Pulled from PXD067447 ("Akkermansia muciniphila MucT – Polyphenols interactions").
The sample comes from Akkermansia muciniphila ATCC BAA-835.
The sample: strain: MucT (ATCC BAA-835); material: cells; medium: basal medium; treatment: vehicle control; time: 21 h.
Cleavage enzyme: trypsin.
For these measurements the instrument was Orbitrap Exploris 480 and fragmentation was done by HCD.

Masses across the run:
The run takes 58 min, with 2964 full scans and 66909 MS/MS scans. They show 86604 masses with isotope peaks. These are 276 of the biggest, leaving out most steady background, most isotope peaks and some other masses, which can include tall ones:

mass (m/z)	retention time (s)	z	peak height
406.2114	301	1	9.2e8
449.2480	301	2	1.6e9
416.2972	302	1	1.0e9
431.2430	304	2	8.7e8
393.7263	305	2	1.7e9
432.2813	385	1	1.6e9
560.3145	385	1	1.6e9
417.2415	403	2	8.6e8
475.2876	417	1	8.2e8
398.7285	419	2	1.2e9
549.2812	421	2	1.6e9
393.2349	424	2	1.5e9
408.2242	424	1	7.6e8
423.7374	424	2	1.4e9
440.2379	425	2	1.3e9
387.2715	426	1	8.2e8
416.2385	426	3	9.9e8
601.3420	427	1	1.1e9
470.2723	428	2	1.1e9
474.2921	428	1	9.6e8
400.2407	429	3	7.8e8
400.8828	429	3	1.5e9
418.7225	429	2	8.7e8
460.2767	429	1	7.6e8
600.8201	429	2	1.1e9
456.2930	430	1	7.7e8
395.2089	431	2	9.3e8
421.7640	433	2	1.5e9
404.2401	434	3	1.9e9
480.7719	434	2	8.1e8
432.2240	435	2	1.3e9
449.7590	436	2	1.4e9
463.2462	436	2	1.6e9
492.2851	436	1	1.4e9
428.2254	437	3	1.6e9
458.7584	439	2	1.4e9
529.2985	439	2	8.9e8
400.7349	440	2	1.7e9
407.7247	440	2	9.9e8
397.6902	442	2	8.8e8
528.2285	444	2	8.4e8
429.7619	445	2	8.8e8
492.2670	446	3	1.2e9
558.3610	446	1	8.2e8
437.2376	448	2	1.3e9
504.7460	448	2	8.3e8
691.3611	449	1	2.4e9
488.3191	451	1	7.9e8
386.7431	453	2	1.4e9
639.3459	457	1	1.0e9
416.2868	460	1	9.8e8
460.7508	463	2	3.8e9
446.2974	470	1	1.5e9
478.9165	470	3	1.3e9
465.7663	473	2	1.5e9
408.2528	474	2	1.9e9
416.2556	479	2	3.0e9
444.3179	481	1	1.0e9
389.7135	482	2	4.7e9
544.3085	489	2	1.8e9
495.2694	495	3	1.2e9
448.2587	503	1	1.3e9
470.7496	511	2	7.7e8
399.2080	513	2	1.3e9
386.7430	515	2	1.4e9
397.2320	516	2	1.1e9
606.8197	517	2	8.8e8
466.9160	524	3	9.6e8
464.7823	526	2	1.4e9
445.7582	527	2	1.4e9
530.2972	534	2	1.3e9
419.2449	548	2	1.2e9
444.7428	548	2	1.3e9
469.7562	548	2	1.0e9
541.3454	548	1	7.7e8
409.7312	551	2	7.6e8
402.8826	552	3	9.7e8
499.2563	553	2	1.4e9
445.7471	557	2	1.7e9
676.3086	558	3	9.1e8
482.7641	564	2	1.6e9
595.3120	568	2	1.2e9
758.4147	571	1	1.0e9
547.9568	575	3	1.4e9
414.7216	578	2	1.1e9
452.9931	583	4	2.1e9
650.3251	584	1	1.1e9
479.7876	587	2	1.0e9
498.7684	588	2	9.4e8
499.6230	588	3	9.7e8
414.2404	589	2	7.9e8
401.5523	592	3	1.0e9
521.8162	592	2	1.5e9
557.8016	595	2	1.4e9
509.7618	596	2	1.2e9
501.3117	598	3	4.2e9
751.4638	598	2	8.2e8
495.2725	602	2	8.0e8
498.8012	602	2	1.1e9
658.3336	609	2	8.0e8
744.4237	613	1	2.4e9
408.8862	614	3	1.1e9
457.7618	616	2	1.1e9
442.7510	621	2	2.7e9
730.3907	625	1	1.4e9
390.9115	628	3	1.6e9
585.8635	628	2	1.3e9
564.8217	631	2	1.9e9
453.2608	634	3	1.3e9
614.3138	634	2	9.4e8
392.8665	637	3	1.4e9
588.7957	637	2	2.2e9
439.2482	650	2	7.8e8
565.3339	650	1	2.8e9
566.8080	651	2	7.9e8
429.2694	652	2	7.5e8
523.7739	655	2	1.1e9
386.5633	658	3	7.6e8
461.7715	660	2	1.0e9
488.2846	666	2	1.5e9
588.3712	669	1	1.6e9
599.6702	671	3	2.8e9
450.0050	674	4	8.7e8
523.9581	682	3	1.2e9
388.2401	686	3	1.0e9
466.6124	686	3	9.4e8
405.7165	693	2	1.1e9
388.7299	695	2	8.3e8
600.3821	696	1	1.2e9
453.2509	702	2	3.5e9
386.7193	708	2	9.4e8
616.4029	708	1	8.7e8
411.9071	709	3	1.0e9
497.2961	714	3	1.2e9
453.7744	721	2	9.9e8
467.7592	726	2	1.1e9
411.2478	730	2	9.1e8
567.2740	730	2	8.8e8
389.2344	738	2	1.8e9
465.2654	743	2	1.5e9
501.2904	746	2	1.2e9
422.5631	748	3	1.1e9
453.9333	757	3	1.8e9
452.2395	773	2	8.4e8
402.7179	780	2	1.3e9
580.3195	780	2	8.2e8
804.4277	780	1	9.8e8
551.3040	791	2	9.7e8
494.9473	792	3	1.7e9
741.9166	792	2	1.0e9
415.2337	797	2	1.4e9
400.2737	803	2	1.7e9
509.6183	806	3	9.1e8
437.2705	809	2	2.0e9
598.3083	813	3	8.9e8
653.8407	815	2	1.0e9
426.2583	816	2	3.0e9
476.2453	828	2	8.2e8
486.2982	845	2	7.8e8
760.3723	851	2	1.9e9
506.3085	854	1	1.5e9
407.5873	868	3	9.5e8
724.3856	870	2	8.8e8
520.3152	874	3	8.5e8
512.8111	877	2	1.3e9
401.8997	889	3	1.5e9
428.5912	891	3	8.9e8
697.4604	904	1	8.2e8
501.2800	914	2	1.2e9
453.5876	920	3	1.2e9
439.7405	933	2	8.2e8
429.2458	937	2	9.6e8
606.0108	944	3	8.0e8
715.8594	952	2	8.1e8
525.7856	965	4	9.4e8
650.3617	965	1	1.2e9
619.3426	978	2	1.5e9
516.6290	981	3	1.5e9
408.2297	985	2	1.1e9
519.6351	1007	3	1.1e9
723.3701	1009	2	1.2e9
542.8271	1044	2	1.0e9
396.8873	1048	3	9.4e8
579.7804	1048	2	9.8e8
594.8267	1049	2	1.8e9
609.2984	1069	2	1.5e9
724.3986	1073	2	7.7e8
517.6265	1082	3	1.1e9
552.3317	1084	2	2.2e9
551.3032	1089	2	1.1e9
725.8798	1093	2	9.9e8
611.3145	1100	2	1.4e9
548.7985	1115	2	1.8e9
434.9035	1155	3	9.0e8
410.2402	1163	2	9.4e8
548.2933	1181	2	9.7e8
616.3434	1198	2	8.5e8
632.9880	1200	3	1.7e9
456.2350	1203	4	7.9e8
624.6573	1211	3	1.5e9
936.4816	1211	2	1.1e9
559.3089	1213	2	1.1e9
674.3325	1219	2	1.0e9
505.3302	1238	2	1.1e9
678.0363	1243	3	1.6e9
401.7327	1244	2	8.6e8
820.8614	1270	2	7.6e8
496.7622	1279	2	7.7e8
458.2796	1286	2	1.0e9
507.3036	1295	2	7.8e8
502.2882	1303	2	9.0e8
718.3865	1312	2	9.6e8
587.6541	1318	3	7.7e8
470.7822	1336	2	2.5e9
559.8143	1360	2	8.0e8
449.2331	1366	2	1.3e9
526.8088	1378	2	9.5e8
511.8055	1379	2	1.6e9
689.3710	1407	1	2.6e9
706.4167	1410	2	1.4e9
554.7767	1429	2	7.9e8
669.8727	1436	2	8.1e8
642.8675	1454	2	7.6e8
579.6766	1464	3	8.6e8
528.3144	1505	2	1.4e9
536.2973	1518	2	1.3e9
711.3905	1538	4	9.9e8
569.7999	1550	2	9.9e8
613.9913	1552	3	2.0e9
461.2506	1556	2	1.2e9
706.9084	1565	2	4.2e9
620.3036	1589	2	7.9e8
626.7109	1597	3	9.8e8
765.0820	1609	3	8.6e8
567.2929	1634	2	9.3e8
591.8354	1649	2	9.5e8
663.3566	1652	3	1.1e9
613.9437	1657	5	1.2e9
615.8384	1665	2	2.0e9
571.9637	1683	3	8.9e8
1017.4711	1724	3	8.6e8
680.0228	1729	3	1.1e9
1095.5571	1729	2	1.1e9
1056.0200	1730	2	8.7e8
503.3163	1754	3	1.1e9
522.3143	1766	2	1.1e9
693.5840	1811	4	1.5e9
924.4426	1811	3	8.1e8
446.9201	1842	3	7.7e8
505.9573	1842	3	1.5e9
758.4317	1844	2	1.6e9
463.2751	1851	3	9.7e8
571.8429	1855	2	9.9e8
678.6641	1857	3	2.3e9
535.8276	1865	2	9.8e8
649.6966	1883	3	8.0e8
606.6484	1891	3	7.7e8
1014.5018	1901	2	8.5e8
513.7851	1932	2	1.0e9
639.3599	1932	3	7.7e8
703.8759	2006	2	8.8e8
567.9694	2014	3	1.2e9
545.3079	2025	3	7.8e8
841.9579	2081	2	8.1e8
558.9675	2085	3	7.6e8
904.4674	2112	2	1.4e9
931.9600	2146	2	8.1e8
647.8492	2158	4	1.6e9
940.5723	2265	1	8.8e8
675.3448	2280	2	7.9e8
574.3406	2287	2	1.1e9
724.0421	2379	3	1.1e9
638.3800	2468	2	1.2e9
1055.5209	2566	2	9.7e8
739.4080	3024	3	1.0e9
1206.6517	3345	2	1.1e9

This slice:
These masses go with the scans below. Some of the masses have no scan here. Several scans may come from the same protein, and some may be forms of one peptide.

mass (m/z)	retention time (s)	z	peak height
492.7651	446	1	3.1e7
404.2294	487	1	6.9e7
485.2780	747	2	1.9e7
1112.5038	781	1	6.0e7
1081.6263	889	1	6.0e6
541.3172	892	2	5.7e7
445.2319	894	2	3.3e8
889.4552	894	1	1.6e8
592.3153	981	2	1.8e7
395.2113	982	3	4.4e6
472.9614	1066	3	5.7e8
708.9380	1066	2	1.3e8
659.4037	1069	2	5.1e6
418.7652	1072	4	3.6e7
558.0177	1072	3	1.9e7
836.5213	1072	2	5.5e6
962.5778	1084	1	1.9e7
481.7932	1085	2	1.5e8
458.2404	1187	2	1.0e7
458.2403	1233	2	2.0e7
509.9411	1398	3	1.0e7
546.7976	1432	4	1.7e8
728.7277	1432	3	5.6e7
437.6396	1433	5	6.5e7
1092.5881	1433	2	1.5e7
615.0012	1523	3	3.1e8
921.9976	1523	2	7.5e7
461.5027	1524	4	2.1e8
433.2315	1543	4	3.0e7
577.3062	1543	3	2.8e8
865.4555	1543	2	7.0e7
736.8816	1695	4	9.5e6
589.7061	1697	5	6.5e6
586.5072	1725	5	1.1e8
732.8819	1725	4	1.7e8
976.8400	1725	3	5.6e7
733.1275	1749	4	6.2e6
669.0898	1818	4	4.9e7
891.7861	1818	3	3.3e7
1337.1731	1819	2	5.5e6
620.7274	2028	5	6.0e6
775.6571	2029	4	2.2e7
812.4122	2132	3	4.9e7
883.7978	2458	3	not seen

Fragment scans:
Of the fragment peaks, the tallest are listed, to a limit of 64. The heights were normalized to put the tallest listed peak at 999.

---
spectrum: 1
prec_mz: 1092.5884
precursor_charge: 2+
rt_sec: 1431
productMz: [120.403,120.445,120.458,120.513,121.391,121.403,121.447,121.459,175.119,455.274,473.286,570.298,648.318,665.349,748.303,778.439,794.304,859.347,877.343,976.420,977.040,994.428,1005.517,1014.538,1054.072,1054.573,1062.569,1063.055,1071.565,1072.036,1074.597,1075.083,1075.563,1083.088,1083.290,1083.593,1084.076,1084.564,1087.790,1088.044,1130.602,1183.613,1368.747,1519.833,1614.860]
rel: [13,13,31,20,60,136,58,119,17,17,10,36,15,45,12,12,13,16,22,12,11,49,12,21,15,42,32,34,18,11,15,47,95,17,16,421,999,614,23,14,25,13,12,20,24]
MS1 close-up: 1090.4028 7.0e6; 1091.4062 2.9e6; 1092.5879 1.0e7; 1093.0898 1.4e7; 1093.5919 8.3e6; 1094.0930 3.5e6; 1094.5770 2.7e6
Peptide call: QAVRDVFGKEYLLPAHQGR - 0.90
Source protein: Tryptophanase (Amuc_1995, B2UP35)
Annotated peaks:
mz,ion
175.119,y1
455.274,b4
570.298,b5
648.318,y6-NH3
665.349,y6
778.439,y7
1005.517,b18²⁺
1054.573,y9
1083.593,precursor-H2O²⁺
1084.076,precursor-NH3²⁺
1130.602,b10
1183.613,y10
1368.747,y12
1519.833,b13
1614.860,y14

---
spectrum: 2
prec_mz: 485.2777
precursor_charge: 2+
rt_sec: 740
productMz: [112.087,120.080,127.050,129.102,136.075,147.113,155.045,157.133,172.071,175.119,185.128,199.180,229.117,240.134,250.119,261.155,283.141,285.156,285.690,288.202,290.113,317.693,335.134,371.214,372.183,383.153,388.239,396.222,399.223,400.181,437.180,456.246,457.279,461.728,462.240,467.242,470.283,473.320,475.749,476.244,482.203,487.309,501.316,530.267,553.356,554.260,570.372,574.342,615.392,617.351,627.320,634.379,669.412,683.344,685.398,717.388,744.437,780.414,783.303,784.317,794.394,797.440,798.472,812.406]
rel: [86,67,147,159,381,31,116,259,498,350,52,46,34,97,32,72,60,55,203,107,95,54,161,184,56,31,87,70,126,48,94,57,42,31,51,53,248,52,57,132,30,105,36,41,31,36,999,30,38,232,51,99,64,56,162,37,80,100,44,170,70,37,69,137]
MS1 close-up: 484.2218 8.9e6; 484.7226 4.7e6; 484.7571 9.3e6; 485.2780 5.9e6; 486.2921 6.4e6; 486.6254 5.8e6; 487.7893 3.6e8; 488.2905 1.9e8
Peptide call: GNLDPGKLR - 0.99
Source protein: Tryptophanase (Amuc_1995, B2UP35)
Annotated peaks:
mz,ion
112.087,imm. R-NH3
155.045,b2-NH3
172.071,b2
175.119,y1
285.156,b3
285.690,y5²⁺
288.202,y2
383.153,b4-NH3
400.181,b4
473.320,y4
554.260,b6
570.372,y5
685.398,y6
Probably co-isolated: GNYFVGRR, 2+, precursor 484.76. Ions: b3 335.134, y3 388.239, b4 482.203, y4 487.309, y5 634.379, b7 794.394, y6 797.440

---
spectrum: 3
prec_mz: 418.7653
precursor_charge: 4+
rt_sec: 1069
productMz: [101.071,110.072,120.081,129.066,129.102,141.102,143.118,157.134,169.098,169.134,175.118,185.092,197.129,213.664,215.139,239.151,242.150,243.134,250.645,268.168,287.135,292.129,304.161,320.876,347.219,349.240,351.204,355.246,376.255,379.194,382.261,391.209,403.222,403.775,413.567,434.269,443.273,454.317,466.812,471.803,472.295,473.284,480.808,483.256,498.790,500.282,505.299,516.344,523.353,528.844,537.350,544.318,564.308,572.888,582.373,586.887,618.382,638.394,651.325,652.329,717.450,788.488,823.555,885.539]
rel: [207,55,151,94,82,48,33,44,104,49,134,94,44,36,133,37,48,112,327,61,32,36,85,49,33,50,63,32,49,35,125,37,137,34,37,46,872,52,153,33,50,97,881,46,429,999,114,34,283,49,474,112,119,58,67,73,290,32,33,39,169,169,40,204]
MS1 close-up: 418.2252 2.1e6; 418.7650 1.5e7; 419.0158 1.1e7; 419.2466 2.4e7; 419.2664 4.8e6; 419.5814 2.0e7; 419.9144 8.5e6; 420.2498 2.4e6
Peptide call: VRVVQKLHLVPVER - 0.99
Source protein: Tryptophanase (Amuc_1995, B2UP35)
Annotated peaks:
mz,ion
101.071,imm. Q
110.072,imm. H
120.081,b2-NH3²⁺
169.134,int(VP-CO)
175.118,y1
197.129,int(VP)
239.151,b2-NH3
250.645,y4²⁺
287.135,y2-NH3
304.161,y2
320.876,b8³⁺
347.219,b6-NH3²⁺
355.246,b3
454.317,b4
471.803,b8-H2O²⁺
472.295,b8-NH3²⁺
473.284,y8-NH3²⁺
480.808,b8²⁺
483.256,y4-NH3
500.282,y4
528.844,b9-NH3²⁺
537.350,b9²⁺
582.373,b5
586.887,b10²⁺
823.555,b7
Probably co-isolated: GAIEPAVLEKTK, 3+, precursor 419.25. Ions: b2 129.066, b3 242.150, y3 376.255, y4 505.299, y5 618.382, y6 717.450, y7 788.488, y8 885.539

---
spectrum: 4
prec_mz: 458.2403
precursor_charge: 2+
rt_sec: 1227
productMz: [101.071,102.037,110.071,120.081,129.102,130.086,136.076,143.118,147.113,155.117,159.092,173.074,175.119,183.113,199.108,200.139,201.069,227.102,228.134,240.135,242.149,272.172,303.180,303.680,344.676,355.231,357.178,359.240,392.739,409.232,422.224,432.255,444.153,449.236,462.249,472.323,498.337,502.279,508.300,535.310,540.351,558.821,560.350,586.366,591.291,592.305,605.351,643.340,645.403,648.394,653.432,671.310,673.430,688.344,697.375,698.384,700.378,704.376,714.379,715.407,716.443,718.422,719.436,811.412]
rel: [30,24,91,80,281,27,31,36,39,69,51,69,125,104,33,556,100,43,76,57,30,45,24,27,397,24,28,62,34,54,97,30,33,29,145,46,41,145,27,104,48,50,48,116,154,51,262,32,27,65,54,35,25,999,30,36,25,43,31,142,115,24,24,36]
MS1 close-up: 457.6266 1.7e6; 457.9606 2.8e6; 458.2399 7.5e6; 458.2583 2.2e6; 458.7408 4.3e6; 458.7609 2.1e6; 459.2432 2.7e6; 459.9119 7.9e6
Peptide call: (+26)-ACENIIAR - 0.40
Source protein: Tryptophanase (Amuc_1995, B2UP35), if the peptide is right
Annotated peaks:
mz,ion
173.074,a2
175.119,y1
201.069,b2
359.240,y3
444.153,b4
449.236,precursor-H2O²⁺
472.323,y4
586.366,y5
698.384,y6-NH3
715.407,y6

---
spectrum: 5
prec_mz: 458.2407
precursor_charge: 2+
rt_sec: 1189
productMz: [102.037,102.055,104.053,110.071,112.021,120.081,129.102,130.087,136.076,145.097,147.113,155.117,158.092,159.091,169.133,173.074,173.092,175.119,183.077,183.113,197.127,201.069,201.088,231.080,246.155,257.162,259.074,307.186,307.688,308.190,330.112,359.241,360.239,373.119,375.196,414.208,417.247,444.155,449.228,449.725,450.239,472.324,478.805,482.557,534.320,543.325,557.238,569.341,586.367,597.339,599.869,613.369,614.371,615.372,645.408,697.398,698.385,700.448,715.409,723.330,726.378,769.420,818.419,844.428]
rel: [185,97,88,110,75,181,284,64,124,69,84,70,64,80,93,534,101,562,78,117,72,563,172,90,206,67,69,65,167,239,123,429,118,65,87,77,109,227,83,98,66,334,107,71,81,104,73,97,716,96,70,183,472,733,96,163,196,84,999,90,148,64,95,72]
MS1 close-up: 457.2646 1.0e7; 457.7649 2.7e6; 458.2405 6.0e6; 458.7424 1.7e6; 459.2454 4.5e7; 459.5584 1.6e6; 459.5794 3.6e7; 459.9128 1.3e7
Peptide call: (+26)-ACENIIAR - 0.90
Source protein: Tryptophanase (Amuc_1995, B2UP35)
Annotated peaks:
mz,ion
102.055,imm. E
158.092,y1-NH3
173.074,a2
175.119,y1
201.069,b2
246.155,y2
330.112,b3
359.241,y3
444.155,b4
449.725,precursor-NH3²⁺
472.324,y4
557.238,b5
569.341,y5-NH3
586.367,y5
697.398,y6-H2O
698.385,y6-NH3
715.409,y6
818.419,y7

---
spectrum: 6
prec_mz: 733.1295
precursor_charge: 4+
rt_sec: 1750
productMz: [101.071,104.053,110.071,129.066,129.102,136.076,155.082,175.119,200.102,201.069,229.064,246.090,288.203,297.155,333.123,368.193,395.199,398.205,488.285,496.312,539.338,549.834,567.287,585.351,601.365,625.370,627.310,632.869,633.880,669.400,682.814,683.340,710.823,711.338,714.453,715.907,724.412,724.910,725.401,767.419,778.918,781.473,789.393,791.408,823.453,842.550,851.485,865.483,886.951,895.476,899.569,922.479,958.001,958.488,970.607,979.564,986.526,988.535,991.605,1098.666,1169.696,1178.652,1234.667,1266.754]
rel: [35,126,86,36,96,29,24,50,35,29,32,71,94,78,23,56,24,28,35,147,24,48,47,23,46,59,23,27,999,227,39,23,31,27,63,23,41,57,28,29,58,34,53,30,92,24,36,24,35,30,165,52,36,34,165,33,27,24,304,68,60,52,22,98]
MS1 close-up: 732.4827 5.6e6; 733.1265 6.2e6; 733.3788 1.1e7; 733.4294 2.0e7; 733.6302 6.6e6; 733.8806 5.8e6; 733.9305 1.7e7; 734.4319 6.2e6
Peptide call: MNSEPSNVVKFYN(deam)GEQIPLELHKVR - 0.75 or MNSEPSNVVKFYNGEQ(deam)IPLELHKVR - 0.10
The fragments leave the site open.
Source protein: Tryptophanase (Amuc_1995, B2UP35), if the peptide is right
Annotated peaks, taking the likeliest candidate:
mz,ion
101.071,imm. Q
104.053,imm. M
110.071,imm. H
136.076,imm. Y
175.119,y1
229.064,b2-NH3
246.090,b2
333.123,b3
398.205,int(PSNV)
496.312,y8²⁺
539.338,y4
625.370,int(PSNVVK)
767.419,y13²⁺
781.473,y6
823.453,y21³⁺
895.476,y23³⁺
922.479,y15²⁺
986.526,y16²⁺
991.605,y8
1234.667,y21²⁺

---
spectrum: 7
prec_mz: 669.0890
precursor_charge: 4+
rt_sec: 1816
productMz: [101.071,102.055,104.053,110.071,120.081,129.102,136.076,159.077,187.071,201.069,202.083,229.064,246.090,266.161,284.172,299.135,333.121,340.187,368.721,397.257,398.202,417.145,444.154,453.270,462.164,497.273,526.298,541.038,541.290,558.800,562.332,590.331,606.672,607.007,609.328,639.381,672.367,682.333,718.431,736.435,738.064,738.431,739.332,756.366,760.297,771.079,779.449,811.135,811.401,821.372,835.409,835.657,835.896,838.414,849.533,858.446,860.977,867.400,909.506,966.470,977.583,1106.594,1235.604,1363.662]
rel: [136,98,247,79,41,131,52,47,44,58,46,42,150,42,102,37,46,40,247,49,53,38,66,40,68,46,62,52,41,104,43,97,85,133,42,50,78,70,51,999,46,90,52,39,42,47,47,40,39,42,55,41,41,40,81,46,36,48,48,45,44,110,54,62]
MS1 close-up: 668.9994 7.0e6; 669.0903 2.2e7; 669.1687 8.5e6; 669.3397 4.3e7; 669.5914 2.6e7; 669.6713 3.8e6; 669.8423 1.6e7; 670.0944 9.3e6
Peptide call: MNSEPSNVVKFYNGEQIPLELHK - 0.99
Source protein: Tryptophanase (Amuc_1995, B2UP35)
Annotated peaks:
mz,ion
101.071,imm. Q
102.055,imm. E
104.053,imm. M
110.071,imm. H
120.081,imm. F
129.102,y1-H2O
136.076,imm. Y
159.077,int(GE-CO)
187.071,int(GE)
202.083,int(NS)
229.064,b2-NH3
246.090,b2
266.161,y2-H2O
284.172,y2
299.135,int(PSN)
333.121,b3
340.187,int(PLE)
368.721,y6²⁺
397.257,y3
398.202,int(PSNV)
444.154,b4-H2O
453.270,int(IPLE)
462.164,b4
497.273,int(PSNVV)
526.298,y4
590.331,int(PLELH)
639.381,y5
718.431,y6-H2O
736.435,y6
738.064,y19³⁺
760.297,b7
977.583,y8
1106.594,y19²⁺

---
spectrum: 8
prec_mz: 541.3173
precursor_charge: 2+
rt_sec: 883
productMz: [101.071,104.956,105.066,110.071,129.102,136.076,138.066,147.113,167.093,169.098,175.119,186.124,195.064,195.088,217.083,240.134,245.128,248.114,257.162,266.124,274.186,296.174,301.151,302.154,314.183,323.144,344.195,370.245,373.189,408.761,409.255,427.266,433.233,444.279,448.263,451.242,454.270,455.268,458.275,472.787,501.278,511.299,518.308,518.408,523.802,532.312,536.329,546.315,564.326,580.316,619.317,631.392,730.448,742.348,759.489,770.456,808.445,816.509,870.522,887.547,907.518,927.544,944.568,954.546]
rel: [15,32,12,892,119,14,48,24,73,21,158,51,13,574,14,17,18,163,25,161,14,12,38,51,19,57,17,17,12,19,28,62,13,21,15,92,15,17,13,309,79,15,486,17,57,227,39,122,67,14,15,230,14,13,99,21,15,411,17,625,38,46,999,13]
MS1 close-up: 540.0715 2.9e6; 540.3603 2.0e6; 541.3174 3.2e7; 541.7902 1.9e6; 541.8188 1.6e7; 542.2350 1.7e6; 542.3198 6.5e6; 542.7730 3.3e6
Peptide call: HGAGKIPFVR - 0.99
Source protein: Tryptophanase (Amuc_1995, B2UP35)
Annotated peaks:
mz,ion
110.071,imm. H
167.093,a2
175.119,y1
186.124,int(GK)
195.088,b2
245.128,int(PF)
248.114,b3-H2O
257.162,y2-NH3
266.124,b3
274.186,y2
314.183,int(GAGK)
323.144,b4
344.195,int(PFV)
370.245,int(AGKI)
408.761,y7²⁺
433.233,b5-H2O
444.279,y8²⁺
451.242,b5
472.787,y9²⁺
501.278,y4-NH3
518.308,y4
532.312,precursor-H2O²⁺
536.329,a6
546.315,b6-H2O
564.326,b6
631.392,y5
759.489,y6
808.445,b8
816.509,y7
870.522,y8-NH3
887.547,y8
907.518,b9
927.544,y9-NH3
944.568,y9

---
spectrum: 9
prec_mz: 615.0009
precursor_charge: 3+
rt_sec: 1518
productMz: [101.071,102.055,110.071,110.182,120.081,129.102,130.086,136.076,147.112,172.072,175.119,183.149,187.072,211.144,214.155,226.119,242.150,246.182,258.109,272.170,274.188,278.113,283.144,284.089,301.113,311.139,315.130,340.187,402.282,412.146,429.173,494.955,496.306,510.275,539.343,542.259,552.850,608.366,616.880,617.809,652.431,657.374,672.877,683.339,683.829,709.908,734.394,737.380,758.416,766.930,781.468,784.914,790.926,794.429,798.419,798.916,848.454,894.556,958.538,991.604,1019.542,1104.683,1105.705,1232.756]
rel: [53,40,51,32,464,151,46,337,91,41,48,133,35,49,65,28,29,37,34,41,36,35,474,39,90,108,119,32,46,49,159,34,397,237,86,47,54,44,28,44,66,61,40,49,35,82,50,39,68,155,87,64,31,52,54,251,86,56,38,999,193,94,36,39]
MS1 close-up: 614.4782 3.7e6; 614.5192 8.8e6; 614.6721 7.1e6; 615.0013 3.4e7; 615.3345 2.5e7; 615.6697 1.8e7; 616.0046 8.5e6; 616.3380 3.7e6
Peptide call: FYNGEQIPLELHKVR - 0.99
Source protein: Tryptophanase (Amuc_1995, B2UP35)
Annotated peaks:
mz,ion
101.071,imm. Q
102.055,imm. E
110.071,imm. H
120.081,imm. F
136.076,imm. Y
172.072,int(NG)
175.119,y1
183.149,int(IP-CO)
187.072,int(GE)
211.144,int(IP)
214.155,int(QI-CO)
242.150,int(QI)
258.109,int(EQ)
274.188,y2
278.113,int(YN)
283.144,a2
301.113,int(NGE)
311.139,b2
315.130,int(GEQ)
340.187,int(PLE)
402.282,y3
429.173,int(NGEQ)
496.306,y8²⁺
539.343,y4
552.850,y9²⁺
608.366,y10-NH3²⁺
616.880,y10²⁺
652.431,y5
672.877,y11-NH3²⁺
709.908,y12²⁺
758.416,y13-NH3²⁺
766.930,y13²⁺
781.468,y6
848.454,y14²⁺
894.556,y7
991.604,y8
1104.683,y9
1232.756,y10

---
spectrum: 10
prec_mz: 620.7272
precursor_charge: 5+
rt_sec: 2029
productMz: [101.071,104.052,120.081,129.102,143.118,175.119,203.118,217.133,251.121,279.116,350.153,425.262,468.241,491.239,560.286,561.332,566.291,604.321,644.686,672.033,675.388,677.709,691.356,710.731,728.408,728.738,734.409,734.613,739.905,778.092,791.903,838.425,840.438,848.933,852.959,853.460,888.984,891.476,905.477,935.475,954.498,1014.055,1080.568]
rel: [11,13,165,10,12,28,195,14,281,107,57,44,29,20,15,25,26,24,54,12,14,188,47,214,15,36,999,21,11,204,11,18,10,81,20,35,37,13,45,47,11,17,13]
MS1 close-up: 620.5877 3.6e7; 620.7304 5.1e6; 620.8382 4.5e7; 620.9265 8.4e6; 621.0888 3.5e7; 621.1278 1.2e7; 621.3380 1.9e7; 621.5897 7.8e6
Peptide call: HGAGKIPFVRMEASTNLIGGQPFSIANMR - 0.90
Source protein: Tryptophanase (Amuc_1995, B2UP35)
Annotated peaks:
mz,ion
101.071,imm. Q
104.052,imm. M
120.081,imm. F
175.119,y1
468.241,y8²⁺
491.239,y4
566.291,b16³⁺
604.321,y5
691.356,y6
838.425,y7
848.933,b16²⁺
905.477,b17²⁺
935.475,y8

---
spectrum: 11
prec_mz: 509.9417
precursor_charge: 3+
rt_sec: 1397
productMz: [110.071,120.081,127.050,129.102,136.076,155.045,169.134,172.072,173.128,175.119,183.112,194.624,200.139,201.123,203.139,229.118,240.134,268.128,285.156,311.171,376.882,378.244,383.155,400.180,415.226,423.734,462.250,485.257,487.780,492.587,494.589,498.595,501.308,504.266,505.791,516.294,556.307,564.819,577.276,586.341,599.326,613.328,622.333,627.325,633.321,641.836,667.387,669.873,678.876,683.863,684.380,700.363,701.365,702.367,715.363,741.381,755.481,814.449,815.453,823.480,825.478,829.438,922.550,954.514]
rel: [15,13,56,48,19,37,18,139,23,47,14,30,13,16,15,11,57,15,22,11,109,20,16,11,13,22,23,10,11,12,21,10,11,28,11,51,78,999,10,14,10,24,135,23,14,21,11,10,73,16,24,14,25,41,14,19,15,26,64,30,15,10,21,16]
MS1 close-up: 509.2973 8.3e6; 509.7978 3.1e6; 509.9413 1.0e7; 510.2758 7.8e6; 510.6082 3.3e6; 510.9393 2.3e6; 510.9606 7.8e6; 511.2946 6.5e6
Relative to scan 2, this peptide measures about 558.26 Da heavier. Recurring here: scan 2's b2, b3, b4 and y1. Moved by the same mass, divided by the ion's charge: scan 2's y5²⁺ to 564.819 (y10²⁺ here).
Peptide call: GNLDPGKLRDCIAR - 0.99
Source protein: Tryptophanase (Amuc_1995, B2UP35)
Annotated peaks:
mz,ion
155.045,b2-NH3
172.072,b2
175.119,y1
201.123,int(LD-CO)
229.118,int(LD)
268.128,b3-NH3
285.156,b3
383.155,b4-NH3
400.180,b4
415.226,y7-NH3²⁺
423.734,y7²⁺
462.250,y4
487.780,y8²⁺
504.266,precursor-NH3³⁺
516.294,y9²⁺
556.307,y10-NH3²⁺
564.819,y10²⁺
577.276,y5
613.328,y11-H2O²⁺
622.333,y11²⁺
633.321,b12-NH3²⁺
641.836,b12²⁺
667.387,int(PGKLRD)
669.873,y12-H2O²⁺
678.876,y12²⁺
715.363,y6-H2O
829.438,y7-NH3

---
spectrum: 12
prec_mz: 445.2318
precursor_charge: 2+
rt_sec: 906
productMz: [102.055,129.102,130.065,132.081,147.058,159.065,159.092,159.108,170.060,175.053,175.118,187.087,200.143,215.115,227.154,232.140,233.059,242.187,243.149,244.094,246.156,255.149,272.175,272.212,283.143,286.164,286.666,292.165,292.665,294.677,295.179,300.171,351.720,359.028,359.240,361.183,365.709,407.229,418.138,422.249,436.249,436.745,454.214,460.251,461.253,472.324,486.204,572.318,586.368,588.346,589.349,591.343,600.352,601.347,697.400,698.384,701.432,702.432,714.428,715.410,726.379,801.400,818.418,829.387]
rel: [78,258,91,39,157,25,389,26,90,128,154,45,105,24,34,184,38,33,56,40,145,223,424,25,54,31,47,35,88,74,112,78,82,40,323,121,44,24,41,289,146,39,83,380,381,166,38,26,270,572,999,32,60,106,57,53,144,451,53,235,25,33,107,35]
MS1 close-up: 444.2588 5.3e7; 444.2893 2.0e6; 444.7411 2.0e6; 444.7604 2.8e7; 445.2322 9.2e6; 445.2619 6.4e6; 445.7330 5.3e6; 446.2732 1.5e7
Against scan 5, the neutral mass is about 26.02 Da lighter. Recurring here: that scan's y1, y2, y3, y4, y5, y6 and y7. Moved by the same mass: that scan's b2 to 175.053, b4 to 418.138.
Peptide call: ACENIIAR - 0.99
Source protein: Tryptophanase (Amuc_1995, B2UP35)
Annotated peaks:
mz,ion
102.055,imm. E
147.058,a2
175.053,b2
175.118,y1
246.156,y2
359.240,y3
418.138,b4
472.324,y4
586.368,y5
697.400,y6-H2O
698.384,y6-NH3
715.410,y6
818.418,y7
Probably co-isolated: WLKVEGR, 2+, precursor 444.26. Ions: y2 232.140, b2 300.171, y3 361.183, y4 460.251, y5 588.346, y6 701.432

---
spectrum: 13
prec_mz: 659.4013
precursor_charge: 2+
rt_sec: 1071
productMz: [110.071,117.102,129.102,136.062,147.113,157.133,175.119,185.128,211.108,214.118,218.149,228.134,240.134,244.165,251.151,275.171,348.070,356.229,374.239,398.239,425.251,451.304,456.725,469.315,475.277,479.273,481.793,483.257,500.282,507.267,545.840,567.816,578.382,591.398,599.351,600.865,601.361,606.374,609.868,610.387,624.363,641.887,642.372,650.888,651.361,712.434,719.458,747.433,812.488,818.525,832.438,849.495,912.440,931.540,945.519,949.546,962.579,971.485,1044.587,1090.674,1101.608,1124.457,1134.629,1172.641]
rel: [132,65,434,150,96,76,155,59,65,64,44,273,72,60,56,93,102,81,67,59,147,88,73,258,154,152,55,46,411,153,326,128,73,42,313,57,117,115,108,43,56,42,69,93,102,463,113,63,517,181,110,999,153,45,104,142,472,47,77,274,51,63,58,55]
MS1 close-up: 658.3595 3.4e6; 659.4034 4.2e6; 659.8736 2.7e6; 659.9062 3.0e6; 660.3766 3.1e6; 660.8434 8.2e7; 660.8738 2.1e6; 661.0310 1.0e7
Relative to scan 3, this peptide measures about 354.24 Da lighter. The peaks in common include that scan's y1 and y4. Shifted by that mass: scan 3's b5 to 228.134 (b2 here), b7 to 469.315 (b4 here).
Peptide call: VQKLHLVPVER - 0.99
Source protein: Tryptophanase (Amuc_1995, B2UP35)
Annotated peaks:
mz,ion
110.071,imm. H
175.119,y1
211.108,b2-NH3
228.134,b2
251.151,int(LH)
356.229,b3
425.251,y7²⁺
451.304,b4-H2O
469.315,b4
481.793,y8²⁺
483.257,y4-NH3
500.282,y4
545.840,y9²⁺
578.382,a5
599.351,y5
600.865,y10-H2O²⁺
601.361,y10-NH3²⁺
606.374,b5
609.868,y10²⁺
650.888,precursor-NH3²⁺
712.434,y6
719.458,b6
818.525,b7
849.495,y7
962.579,y8
1090.674,y9

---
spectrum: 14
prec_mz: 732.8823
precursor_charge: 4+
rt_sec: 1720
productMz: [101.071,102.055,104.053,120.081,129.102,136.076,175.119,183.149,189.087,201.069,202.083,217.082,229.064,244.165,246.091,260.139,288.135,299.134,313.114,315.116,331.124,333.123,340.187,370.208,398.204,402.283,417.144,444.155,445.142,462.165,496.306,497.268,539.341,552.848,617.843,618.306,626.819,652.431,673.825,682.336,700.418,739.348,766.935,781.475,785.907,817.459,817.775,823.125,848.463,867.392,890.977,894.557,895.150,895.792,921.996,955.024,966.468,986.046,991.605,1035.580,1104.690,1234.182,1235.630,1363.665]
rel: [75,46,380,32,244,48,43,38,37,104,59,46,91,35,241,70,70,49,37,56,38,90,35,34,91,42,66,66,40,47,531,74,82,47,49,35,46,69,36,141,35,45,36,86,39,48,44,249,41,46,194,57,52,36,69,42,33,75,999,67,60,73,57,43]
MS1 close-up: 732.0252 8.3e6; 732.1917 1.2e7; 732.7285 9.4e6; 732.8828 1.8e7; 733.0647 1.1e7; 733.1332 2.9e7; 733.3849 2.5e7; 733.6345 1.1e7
Compared with scan 7, the neutral mass is about 255.17 Da heavier. Shared peaks include scan 7's b2, b3 and b4. Moved by the same mass: that scan's y2 to 539.341 (y4 here), y3 to 652.431 (y5 here), y4 to 781.475 (y6 here), y5 to 894.557 (y7 here), y6 to 991.605 (y8 here).
Peptide call: MNSEPSNVVKFYNGEQIPLELHKVR - 0.99
Source protein: Tryptophanase (Amuc_1995, B2UP35)
Annotated peaks:
mz,ion
101.071,imm. Q
102.055,imm. E
104.053,imm. M
120.081,imm. F
136.076,imm. Y
175.119,y1
189.087,int(SE-CO)
202.083,int(NS)
217.082,int(SE)
229.064,b2-NH3
246.091,b2
299.134,int(PSN)
313.114,int(NSE-H2O)
315.116,b3-H2O
331.124,int(NSE)
333.123,b3
340.187,int(PLE)
398.204,int(PSNV)
402.283,y3
444.155,b4-H2O
445.142,b4-NH3
462.165,b4
496.306,y8²⁺
539.341,y4
552.848,y9²⁺
652.431,y5
766.935,y13²⁺
781.475,y6
823.125,y21³⁺
848.463,y14²⁺
894.557,y7
895.150,y23³⁺
921.996,y15²⁺
986.046,y16²⁺
991.605,y8
1035.580,y17²⁺
1104.690,y9
1234.182,y21²⁺

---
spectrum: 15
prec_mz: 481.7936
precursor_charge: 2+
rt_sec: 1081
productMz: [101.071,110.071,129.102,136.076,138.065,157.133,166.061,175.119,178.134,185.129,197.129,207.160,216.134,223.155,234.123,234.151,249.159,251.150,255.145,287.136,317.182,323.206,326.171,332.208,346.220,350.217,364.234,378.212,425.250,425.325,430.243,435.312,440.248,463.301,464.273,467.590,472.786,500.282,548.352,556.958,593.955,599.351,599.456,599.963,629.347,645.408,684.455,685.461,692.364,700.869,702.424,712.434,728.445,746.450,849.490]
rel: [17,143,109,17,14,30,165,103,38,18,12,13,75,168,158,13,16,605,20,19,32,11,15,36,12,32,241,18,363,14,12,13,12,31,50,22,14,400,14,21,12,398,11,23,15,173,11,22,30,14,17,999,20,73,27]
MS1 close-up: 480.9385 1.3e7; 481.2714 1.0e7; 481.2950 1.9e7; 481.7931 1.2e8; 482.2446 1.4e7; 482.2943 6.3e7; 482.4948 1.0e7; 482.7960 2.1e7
Compared with scan 13, the neutral mass is about 355.22 Da lighter. The peaks in common include scan 13's y1, y4, y5, y6, y7 and y7²⁺. Moved by the same mass: that scan's b6 to 364.234 (b3 here), b7 to 463.301 (b4 here).
Peptide call: LHLVPVER - 0.99
Source protein: Tryptophanase (Amuc_1995, B2UP35)
Annotated peaks:
mz,ion
110.071,imm. H
175.119,y1
197.129,int(VP)
223.155,a2
251.150,b2
287.136,y2-NH3
326.171,int(PVE)
346.220,b3-H2O
350.217,int(HLV)
364.234,b3
425.250,y7²⁺
463.301,b4
472.786,precursor-H2O²⁺
500.282,y4
599.351,y5
712.434,y6
849.490,y7
Probably co-isolated: SKTPIIFR, 2+, precursor 481.30. Ions: b2 216.134, b3 317.182, y4 548.352, y5 645.408, y6 746.450

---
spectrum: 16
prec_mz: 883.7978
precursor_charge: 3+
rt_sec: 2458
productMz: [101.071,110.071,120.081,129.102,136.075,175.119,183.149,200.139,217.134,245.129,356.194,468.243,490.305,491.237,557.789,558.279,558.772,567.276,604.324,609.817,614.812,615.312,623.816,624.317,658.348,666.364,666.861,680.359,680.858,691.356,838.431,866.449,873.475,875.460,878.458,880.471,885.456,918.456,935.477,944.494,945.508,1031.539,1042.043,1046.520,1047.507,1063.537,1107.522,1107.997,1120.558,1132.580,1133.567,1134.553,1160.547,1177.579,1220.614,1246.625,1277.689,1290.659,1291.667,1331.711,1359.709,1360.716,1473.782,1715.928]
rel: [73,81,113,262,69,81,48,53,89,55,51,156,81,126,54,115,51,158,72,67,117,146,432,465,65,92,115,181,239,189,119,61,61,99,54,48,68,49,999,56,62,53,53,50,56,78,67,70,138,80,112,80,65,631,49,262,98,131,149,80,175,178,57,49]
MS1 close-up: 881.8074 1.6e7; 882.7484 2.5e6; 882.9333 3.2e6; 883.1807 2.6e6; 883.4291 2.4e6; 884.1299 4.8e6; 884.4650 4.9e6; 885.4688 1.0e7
Compared with scan 10, the neutral mass is about 450.23 Da lighter. The peaks in common include scan 10's y1, y4, y5, y6, y7, y8 and y8²⁺. Moved by the same mass, divided by the ion's charge: that scan's b16²⁺ to 623.816 (b11²⁺ here), b17²⁺ to 680.359 (b12²⁺ here).
Peptide call: IPFVRMEASTNLIGGQPFSIANMR - 0.99
Source protein: Tryptophanase (Amuc_1995, B2UP35)
Annotated peaks:
mz,ion
101.071,imm. Q
120.081,imm. F
175.119,y1
183.149,a2
217.134,int(PF-CO)
245.129,int(PF)
356.194,int(IGGQ)
468.243,y8²⁺
491.237,y4
557.789,b10-H2O²⁺
558.279,b10-NH3²⁺
604.324,y5
614.812,b11-H2O²⁺
615.312,b11-H2O²⁺ iso1
623.816,b11²⁺
624.317,b11²⁺ iso1
680.359,b12²⁺
680.858,b12²⁺ iso1
691.356,y6
838.431,y7
918.456,y8-NH3
935.477,y8
944.494,b8
1031.539,b9
1063.537,y9
1120.558,y10
1132.580,b10
1160.547,y11-NH3
1177.579,y11
1246.625,b11
1290.659,y12
1291.667,y12 iso1
1331.711,a12
1359.709,b12
1360.716,b12 iso1

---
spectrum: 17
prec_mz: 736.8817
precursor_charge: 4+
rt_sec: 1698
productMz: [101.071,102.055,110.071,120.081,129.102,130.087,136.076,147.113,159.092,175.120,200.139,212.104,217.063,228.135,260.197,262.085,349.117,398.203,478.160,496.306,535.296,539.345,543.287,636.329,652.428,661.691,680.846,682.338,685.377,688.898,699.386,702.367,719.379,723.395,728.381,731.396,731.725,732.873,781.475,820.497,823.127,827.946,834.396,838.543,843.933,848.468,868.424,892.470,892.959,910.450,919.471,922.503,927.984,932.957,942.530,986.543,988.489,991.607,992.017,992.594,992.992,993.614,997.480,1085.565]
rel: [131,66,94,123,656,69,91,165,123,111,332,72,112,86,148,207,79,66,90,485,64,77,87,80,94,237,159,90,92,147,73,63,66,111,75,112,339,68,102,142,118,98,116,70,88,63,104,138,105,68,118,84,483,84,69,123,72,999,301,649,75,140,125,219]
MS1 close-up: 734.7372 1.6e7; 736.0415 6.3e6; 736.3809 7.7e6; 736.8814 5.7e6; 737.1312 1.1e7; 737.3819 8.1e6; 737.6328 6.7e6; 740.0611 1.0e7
Compared with scan 14, this peptide measures about 16.00 Da heavier. Recurring here: scan 14's y1, y4, y5, y6, y8, y8²⁺, y14²⁺ and y21³⁺. Moved by the same mass: scan 14's b2 to 262.085, b3 to 349.117, b4 to 478.160.
Peptide call: M(ox)NSEPSNVVKFYNGEQIPLELHKVR - 0.90
Source protein: Tryptophanase (Amuc_1995, B2UP35)
Annotated peaks:
mz,ion
101.071,imm. Q
102.055,imm. E
110.071,imm. H
120.081,imm. F
136.076,imm. Y
175.120,y1
262.085,b2
349.117,b3
398.203,int(PSNV)
478.160,b4
496.306,y8²⁺
539.345,y4
652.428,y5
781.475,y6
823.127,y21³⁺
848.468,y14²⁺
991.607,y8

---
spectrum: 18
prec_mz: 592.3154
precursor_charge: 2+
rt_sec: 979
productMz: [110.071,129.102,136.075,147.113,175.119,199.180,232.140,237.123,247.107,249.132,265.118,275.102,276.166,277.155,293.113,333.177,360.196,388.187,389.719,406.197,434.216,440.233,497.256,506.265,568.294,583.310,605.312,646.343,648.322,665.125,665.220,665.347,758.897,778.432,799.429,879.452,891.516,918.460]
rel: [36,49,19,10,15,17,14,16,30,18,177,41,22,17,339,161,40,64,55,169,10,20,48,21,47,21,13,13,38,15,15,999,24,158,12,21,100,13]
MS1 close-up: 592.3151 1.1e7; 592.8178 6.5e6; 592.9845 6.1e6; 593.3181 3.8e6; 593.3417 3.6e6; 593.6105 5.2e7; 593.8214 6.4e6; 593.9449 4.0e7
Relative to scan 1, the neutral mass is about 1000.55 Da lighter. Recurring here: scan 1's y1, y6 and y7.
Peptide call: EYLLPAHQGR - 0.99
Source protein: Tryptophanase (Amuc_1995, B2UP35)
Annotated peaks:
mz,ion
110.071,imm. H
136.075,imm. Y
175.119,y1
232.140,y2
265.118,a2
275.102,b2-H2O
277.155,int(YL)
293.113,b2
333.177,y6²⁺
360.196,y3
388.187,b3-H2O
389.719,y7²⁺
406.197,b3
434.216,int(PAHQ)
497.256,y4
568.294,y5
583.310,precursor-H2O²⁺
648.322,y6-NH3
665.347,y6
778.432,y7
891.516,y8

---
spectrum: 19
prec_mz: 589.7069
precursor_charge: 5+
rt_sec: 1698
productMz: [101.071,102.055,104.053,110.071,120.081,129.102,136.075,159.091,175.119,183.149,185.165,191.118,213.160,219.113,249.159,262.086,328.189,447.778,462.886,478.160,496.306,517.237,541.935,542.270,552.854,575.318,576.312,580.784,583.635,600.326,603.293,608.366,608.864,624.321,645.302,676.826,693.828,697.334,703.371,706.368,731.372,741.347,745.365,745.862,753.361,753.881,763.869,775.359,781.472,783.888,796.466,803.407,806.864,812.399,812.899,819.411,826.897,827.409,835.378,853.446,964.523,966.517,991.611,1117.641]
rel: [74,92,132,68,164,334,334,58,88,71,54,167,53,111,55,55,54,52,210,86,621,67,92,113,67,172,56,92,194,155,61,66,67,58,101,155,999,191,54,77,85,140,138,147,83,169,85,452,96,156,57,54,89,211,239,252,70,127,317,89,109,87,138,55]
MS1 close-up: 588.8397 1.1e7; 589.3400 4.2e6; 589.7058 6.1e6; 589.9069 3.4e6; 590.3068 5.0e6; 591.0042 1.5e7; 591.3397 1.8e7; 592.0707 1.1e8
The same neutral mass as scan 17, in a different charge state and at about the same time. Recurring here: scan 17's b2, b4, y1, y6, y8 and y8²⁺.
Peptide call: M(ox)NSEPSNVVKFYNGEQIPLELHKVR - 0.90
Source protein: Tryptophanase (Amuc_1995, B2UP35)
Annotated peaks:
mz,ion
101.071,imm. Q
102.055,imm. E
104.053,imm. M
110.071,imm. H
120.081,imm. F
136.075,imm. Y
175.119,y1
262.086,b2
447.778,y7²⁺
478.160,b4
496.306,y8²⁺
552.854,y9²⁺
608.366,y10-NH3²⁺
608.864,y10-NH3²⁺ iso1
781.472,y6
991.611,y8

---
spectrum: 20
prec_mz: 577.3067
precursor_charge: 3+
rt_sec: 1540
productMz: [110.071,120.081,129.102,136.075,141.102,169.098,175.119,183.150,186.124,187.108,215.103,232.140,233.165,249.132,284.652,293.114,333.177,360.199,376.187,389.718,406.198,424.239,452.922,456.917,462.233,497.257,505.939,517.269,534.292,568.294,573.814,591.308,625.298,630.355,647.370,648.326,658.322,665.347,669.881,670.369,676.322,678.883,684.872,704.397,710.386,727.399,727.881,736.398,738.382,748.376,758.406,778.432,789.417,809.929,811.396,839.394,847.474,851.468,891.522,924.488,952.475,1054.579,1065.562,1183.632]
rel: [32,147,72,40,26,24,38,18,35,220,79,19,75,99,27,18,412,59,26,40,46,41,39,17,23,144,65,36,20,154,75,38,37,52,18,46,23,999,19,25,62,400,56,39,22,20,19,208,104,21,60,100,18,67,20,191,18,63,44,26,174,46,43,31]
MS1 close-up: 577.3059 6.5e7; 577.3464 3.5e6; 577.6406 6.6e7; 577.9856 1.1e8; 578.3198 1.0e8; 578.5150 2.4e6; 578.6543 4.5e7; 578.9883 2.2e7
Against scan 1, this peptide measures about 454.26 Da lighter. Shared peaks include scan 1's y1, y6, y7 and y9. Shifted by that mass: scan 1's b13 to 1065.562 (b9 here).
Peptide call: DVFGKEYLLPAHQGR - 0.99
Source protein: Tryptophanase (Amuc_1995, B2UP35)
Annotated peaks:
mz,ion
110.071,imm. H
120.081,imm. F
136.075,imm. Y
141.102,int(PA-CO)
169.098,int(PA)
175.119,y1
186.124,int(GK)
187.108,a2
215.103,b2
232.140,y2
249.132,y4²⁺
284.652,y5²⁺
293.114,int(EY)
333.177,y6²⁺
360.199,y3
389.718,y7²⁺
406.198,int(EYL)
456.917,y12³⁺
462.233,int(FGKE)
497.257,y4
505.939,y13³⁺
534.292,int(KEYL)
568.294,y5
648.326,y6-NH3
658.322,b6-H2O
665.347,y6
684.872,y12²⁺
758.406,y13²⁺
778.432,y7
811.396,a7
839.394,b7
891.522,y8
924.488,a8
952.475,b8
1054.579,y9
1065.562,b9

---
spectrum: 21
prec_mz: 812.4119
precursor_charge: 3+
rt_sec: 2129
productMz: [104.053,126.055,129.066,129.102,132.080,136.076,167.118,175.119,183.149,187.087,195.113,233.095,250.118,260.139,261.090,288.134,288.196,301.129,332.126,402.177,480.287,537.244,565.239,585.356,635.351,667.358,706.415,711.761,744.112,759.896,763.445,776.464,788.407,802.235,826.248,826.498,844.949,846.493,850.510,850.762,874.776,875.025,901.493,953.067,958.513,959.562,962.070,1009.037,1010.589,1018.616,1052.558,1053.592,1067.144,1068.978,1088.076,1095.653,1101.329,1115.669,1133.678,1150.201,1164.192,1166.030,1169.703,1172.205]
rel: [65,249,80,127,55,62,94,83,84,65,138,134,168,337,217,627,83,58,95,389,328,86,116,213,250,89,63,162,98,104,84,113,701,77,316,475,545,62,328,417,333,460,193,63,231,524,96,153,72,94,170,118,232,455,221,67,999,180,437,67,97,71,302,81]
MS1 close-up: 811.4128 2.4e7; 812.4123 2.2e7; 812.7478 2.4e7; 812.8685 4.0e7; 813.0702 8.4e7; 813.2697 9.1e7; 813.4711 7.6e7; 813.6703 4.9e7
Peptide call: MEASTNLIGGQPFSIANMREIR - 0.90
Source protein: Tryptophanase (Amuc_1995, B2UP35)
Annotated peaks:
mz,ion
104.053,imm. M
175.119,y1
233.095,a2
261.090,b2
332.126,b3
667.358,y11²⁺
759.896,y13²⁺
788.407,y14²⁺
844.949,y15²⁺
901.493,y16²⁺
958.513,y17²⁺
1009.037,y18²⁺
1052.558,y19²⁺
1088.076,y20²⁺
Probably co-isolated: TWNYPPPPVIIRPQPPPPRPVPPSPIPLPVKPSLYR, 5+, precursor 812.87. Ions: b2 288.134, b3 402.177, b4 565.239, y5 635.351, y6 763.445, y8 959.562, y10 1169.703

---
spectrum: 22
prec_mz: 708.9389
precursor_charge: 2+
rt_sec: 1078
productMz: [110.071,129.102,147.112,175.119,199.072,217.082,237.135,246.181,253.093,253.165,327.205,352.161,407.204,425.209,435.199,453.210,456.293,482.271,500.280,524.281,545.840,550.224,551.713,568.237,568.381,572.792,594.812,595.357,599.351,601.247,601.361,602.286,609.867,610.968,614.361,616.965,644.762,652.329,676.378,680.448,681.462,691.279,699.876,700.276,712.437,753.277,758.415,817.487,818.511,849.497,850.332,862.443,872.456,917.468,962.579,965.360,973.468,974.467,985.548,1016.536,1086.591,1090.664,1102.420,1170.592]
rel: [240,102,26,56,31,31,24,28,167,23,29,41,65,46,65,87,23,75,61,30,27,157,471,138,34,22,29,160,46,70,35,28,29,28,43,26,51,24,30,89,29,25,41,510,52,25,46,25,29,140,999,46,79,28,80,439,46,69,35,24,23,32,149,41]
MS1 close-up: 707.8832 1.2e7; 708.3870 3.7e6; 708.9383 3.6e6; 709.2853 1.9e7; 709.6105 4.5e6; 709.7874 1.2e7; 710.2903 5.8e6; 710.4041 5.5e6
Against scan 13, this peptide measures about 99.08 Da heavier. The peaks in common include that scan's y4, y5, y6, y7, y8, y9, y9²⁺ and y10²⁺. Moved by the same mass: scan 13's b2 to 327.205 (b3 here), b4 to 568.381 (b5 here).
Peptide call: VVQKLHLVPVER - 0.99
Source protein: Tryptophanase (Amuc_1995, B2UP35)
Annotated peaks:
mz,ion
110.071,imm. H
175.119,y1
327.205,b3
482.271,y4-H2O
500.280,y4
545.840,y9²⁺
568.381,b5
599.351,y5
601.361,y10-NH3²⁺
609.867,y10²⁺
712.437,y6
818.511,b7
849.497,y7
962.579,y8
1090.664,y9

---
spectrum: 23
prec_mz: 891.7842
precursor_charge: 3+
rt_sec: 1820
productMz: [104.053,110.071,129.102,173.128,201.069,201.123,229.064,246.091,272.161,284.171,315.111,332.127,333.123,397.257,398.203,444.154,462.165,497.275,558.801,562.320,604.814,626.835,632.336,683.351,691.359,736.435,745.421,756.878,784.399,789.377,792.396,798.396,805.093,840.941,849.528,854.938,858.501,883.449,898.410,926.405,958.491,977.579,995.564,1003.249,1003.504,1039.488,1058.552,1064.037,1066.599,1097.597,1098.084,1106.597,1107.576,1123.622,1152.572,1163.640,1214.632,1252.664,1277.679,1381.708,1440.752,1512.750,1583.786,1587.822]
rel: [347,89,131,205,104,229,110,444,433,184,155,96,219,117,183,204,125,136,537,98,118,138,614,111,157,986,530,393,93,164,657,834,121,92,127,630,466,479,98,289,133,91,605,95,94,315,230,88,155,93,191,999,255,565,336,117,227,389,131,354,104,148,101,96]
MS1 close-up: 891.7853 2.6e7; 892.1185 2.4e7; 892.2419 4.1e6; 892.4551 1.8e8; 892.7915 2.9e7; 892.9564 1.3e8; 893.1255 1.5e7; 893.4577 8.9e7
The same neutral mass as scan 7, in a different charge state and at about the same time. Recurring here: scan 7's b2, b3, b4, y2, y3, y6, y8 and y19²⁺.
Peptide call: MNSEPSNVVKFYNGEQIPLELHK - 0.99
Source protein: Tryptophanase (Amuc_1995, B2UP35)
Annotated peaks:
mz,ion
104.053,imm. M
110.071,imm. H
129.102,y1-H2O
229.064,b2-NH3
246.091,b2
284.171,y2
315.111,b3-H2O
333.123,b3
397.257,y3
398.203,int(PSNV)
444.154,b4-H2O
462.165,b4
497.275,int(PSNVV)
736.435,y6
849.528,y7
977.579,y8
1097.597,y19-H2O²⁺
1098.084,y19-NH3²⁺
1106.597,y19²⁺
1163.640,y10
1214.632,y21²⁺
1277.679,y11
1440.752,y12
1587.822,y13
Probably co-isolated: SLAMEEGAHLLGRTEIG, 2+, precursor 892.45. Ions: b2 201.123, b3 272.161, y6 632.336, y7 745.421, y8 858.501, b9 926.405, y9 995.564, b10 1039.488, y10 1066.599, y11 1123.622, b11 1152.572, y12 1252.664, y13 1381.708, y14 1512.750, y15 1583.786

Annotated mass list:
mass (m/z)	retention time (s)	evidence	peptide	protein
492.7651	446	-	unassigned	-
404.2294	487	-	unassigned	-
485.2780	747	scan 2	GNLDPGKLR	Tryptophanase (B2UP35)
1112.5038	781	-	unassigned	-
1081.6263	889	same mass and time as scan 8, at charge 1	HGAGKIPFVR	Tryptophanase (B2UP35)
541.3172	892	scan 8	HGAGKIPFVR	Tryptophanase (B2UP35)
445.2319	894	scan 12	ACENIIAR	Tryptophanase (B2UP35)
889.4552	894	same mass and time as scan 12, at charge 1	ACENIIAR	Tryptophanase (B2UP35)
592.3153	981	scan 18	EYLLPAHQGR	Tryptophanase (B2UP35)
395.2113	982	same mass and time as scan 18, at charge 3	EYLLPAHQGR	Tryptophanase (B2UP35)
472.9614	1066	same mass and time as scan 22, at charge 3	VVQKLHLVPVER	Tryptophanase (B2UP35)
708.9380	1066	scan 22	VVQKLHLVPVER	Tryptophanase (B2UP35)
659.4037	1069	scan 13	VQKLHLVPVER	Tryptophanase (B2UP35)
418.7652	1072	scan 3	VRVVQKLHLVPVER	Tryptophanase (B2UP35)
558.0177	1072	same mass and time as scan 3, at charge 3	VRVVQKLHLVPVER	Tryptophanase (B2UP35)
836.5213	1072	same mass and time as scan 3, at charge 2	VRVVQKLHLVPVER	Tryptophanase (B2UP35)
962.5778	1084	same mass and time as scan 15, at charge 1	LHLVPVER	Tryptophanase (B2UP35)
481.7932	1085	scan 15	LHLVPVER	Tryptophanase (B2UP35)
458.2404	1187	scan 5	(+26)-ACENIIAR	Tryptophanase (B2UP35)
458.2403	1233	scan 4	(+26)-ACENIIAR (only a guess)	Tryptophanase (B2UP35), if the peptide is right
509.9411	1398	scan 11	GNLDPGKLRDCIAR	Tryptophanase (B2UP35)
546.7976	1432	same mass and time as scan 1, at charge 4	QAVRDVFGKEYLLPAHQGR	Tryptophanase (B2UP35)
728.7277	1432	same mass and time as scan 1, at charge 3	QAVRDVFGKEYLLPAHQGR	Tryptophanase (B2UP35)
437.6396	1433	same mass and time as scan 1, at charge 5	QAVRDVFGKEYLLPAHQGR	Tryptophanase (B2UP35)
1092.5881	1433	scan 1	QAVRDVFGKEYLLPAHQGR	Tryptophanase (B2UP35)
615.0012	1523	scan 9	FYNGEQIPLELHKVR	Tryptophanase (B2UP35)
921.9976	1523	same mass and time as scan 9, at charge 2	FYNGEQIPLELHKVR	Tryptophanase (B2UP35)
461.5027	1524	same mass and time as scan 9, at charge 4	FYNGEQIPLELHKVR	Tryptophanase (B2UP35)
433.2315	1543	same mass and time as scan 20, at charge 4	DVFGKEYLLPAHQGR	Tryptophanase (B2UP35)
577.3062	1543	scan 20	DVFGKEYLLPAHQGR	Tryptophanase (B2UP35)
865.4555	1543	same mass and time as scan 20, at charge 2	DVFGKEYLLPAHQGR	Tryptophanase (B2UP35)
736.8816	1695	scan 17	M(ox)NSEPSNVVKFYNGEQIPLELHKVR	Tryptophanase (B2UP35)
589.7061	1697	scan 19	M(ox)NSEPSNVVKFYNGEQIPLELHKVR	Tryptophanase (B2UP35)
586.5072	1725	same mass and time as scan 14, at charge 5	MNSEPSNVVKFYNGEQIPLELHKVR	Tryptophanase (B2UP35)
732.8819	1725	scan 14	MNSEPSNVVKFYNGEQIPLELHKVR	Tryptophanase (B2UP35)
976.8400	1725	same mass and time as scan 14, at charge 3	MNSEPSNVVKFYNGEQIPLELHKVR	Tryptophanase (B2UP35)
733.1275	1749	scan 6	MNSEPSNVVKFYN(deam)GEQIPLELHKVR (uncertain)	Tryptophanase (B2UP35), if the peptide is right
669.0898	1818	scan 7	MNSEPSNVVKFYNGEQIPLELHK	Tryptophanase (B2UP35)
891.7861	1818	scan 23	MNSEPSNVVKFYNGEQIPLELHK	Tryptophanase (B2UP35)
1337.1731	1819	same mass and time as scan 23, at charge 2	MNSEPSNVVKFYNGEQIPLELHK	Tryptophanase (B2UP35)
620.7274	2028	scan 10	HGAGKIPFVRMEASTNLIGGQPFSIANMR	Tryptophanase (B2UP35)
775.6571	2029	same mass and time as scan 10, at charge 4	HGAGKIPFVRMEASTNLIGGQPFSIANMR	Tryptophanase (B2UP35)
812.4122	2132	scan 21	MEASTNLIGGQPFSIANMREIR	Tryptophanase (B2UP35)
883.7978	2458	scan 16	IPFVRMEASTNLIGGQPFSIANMR	Tryptophanase (B2UP35)

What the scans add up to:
- Scans 1, 2, 3, 5, 7, 8, 9, 10, 11, 12, 13, 14, 15, 16, 17, 18, 19, 20, 21, 22 and 23: 17 peptides of Tryptophanase (Amuc_1995, B2UP35). These scans cover residues 1-37, 96-122 and 170-215 of its 487 residues. Scans 4 and 6 may belong here too.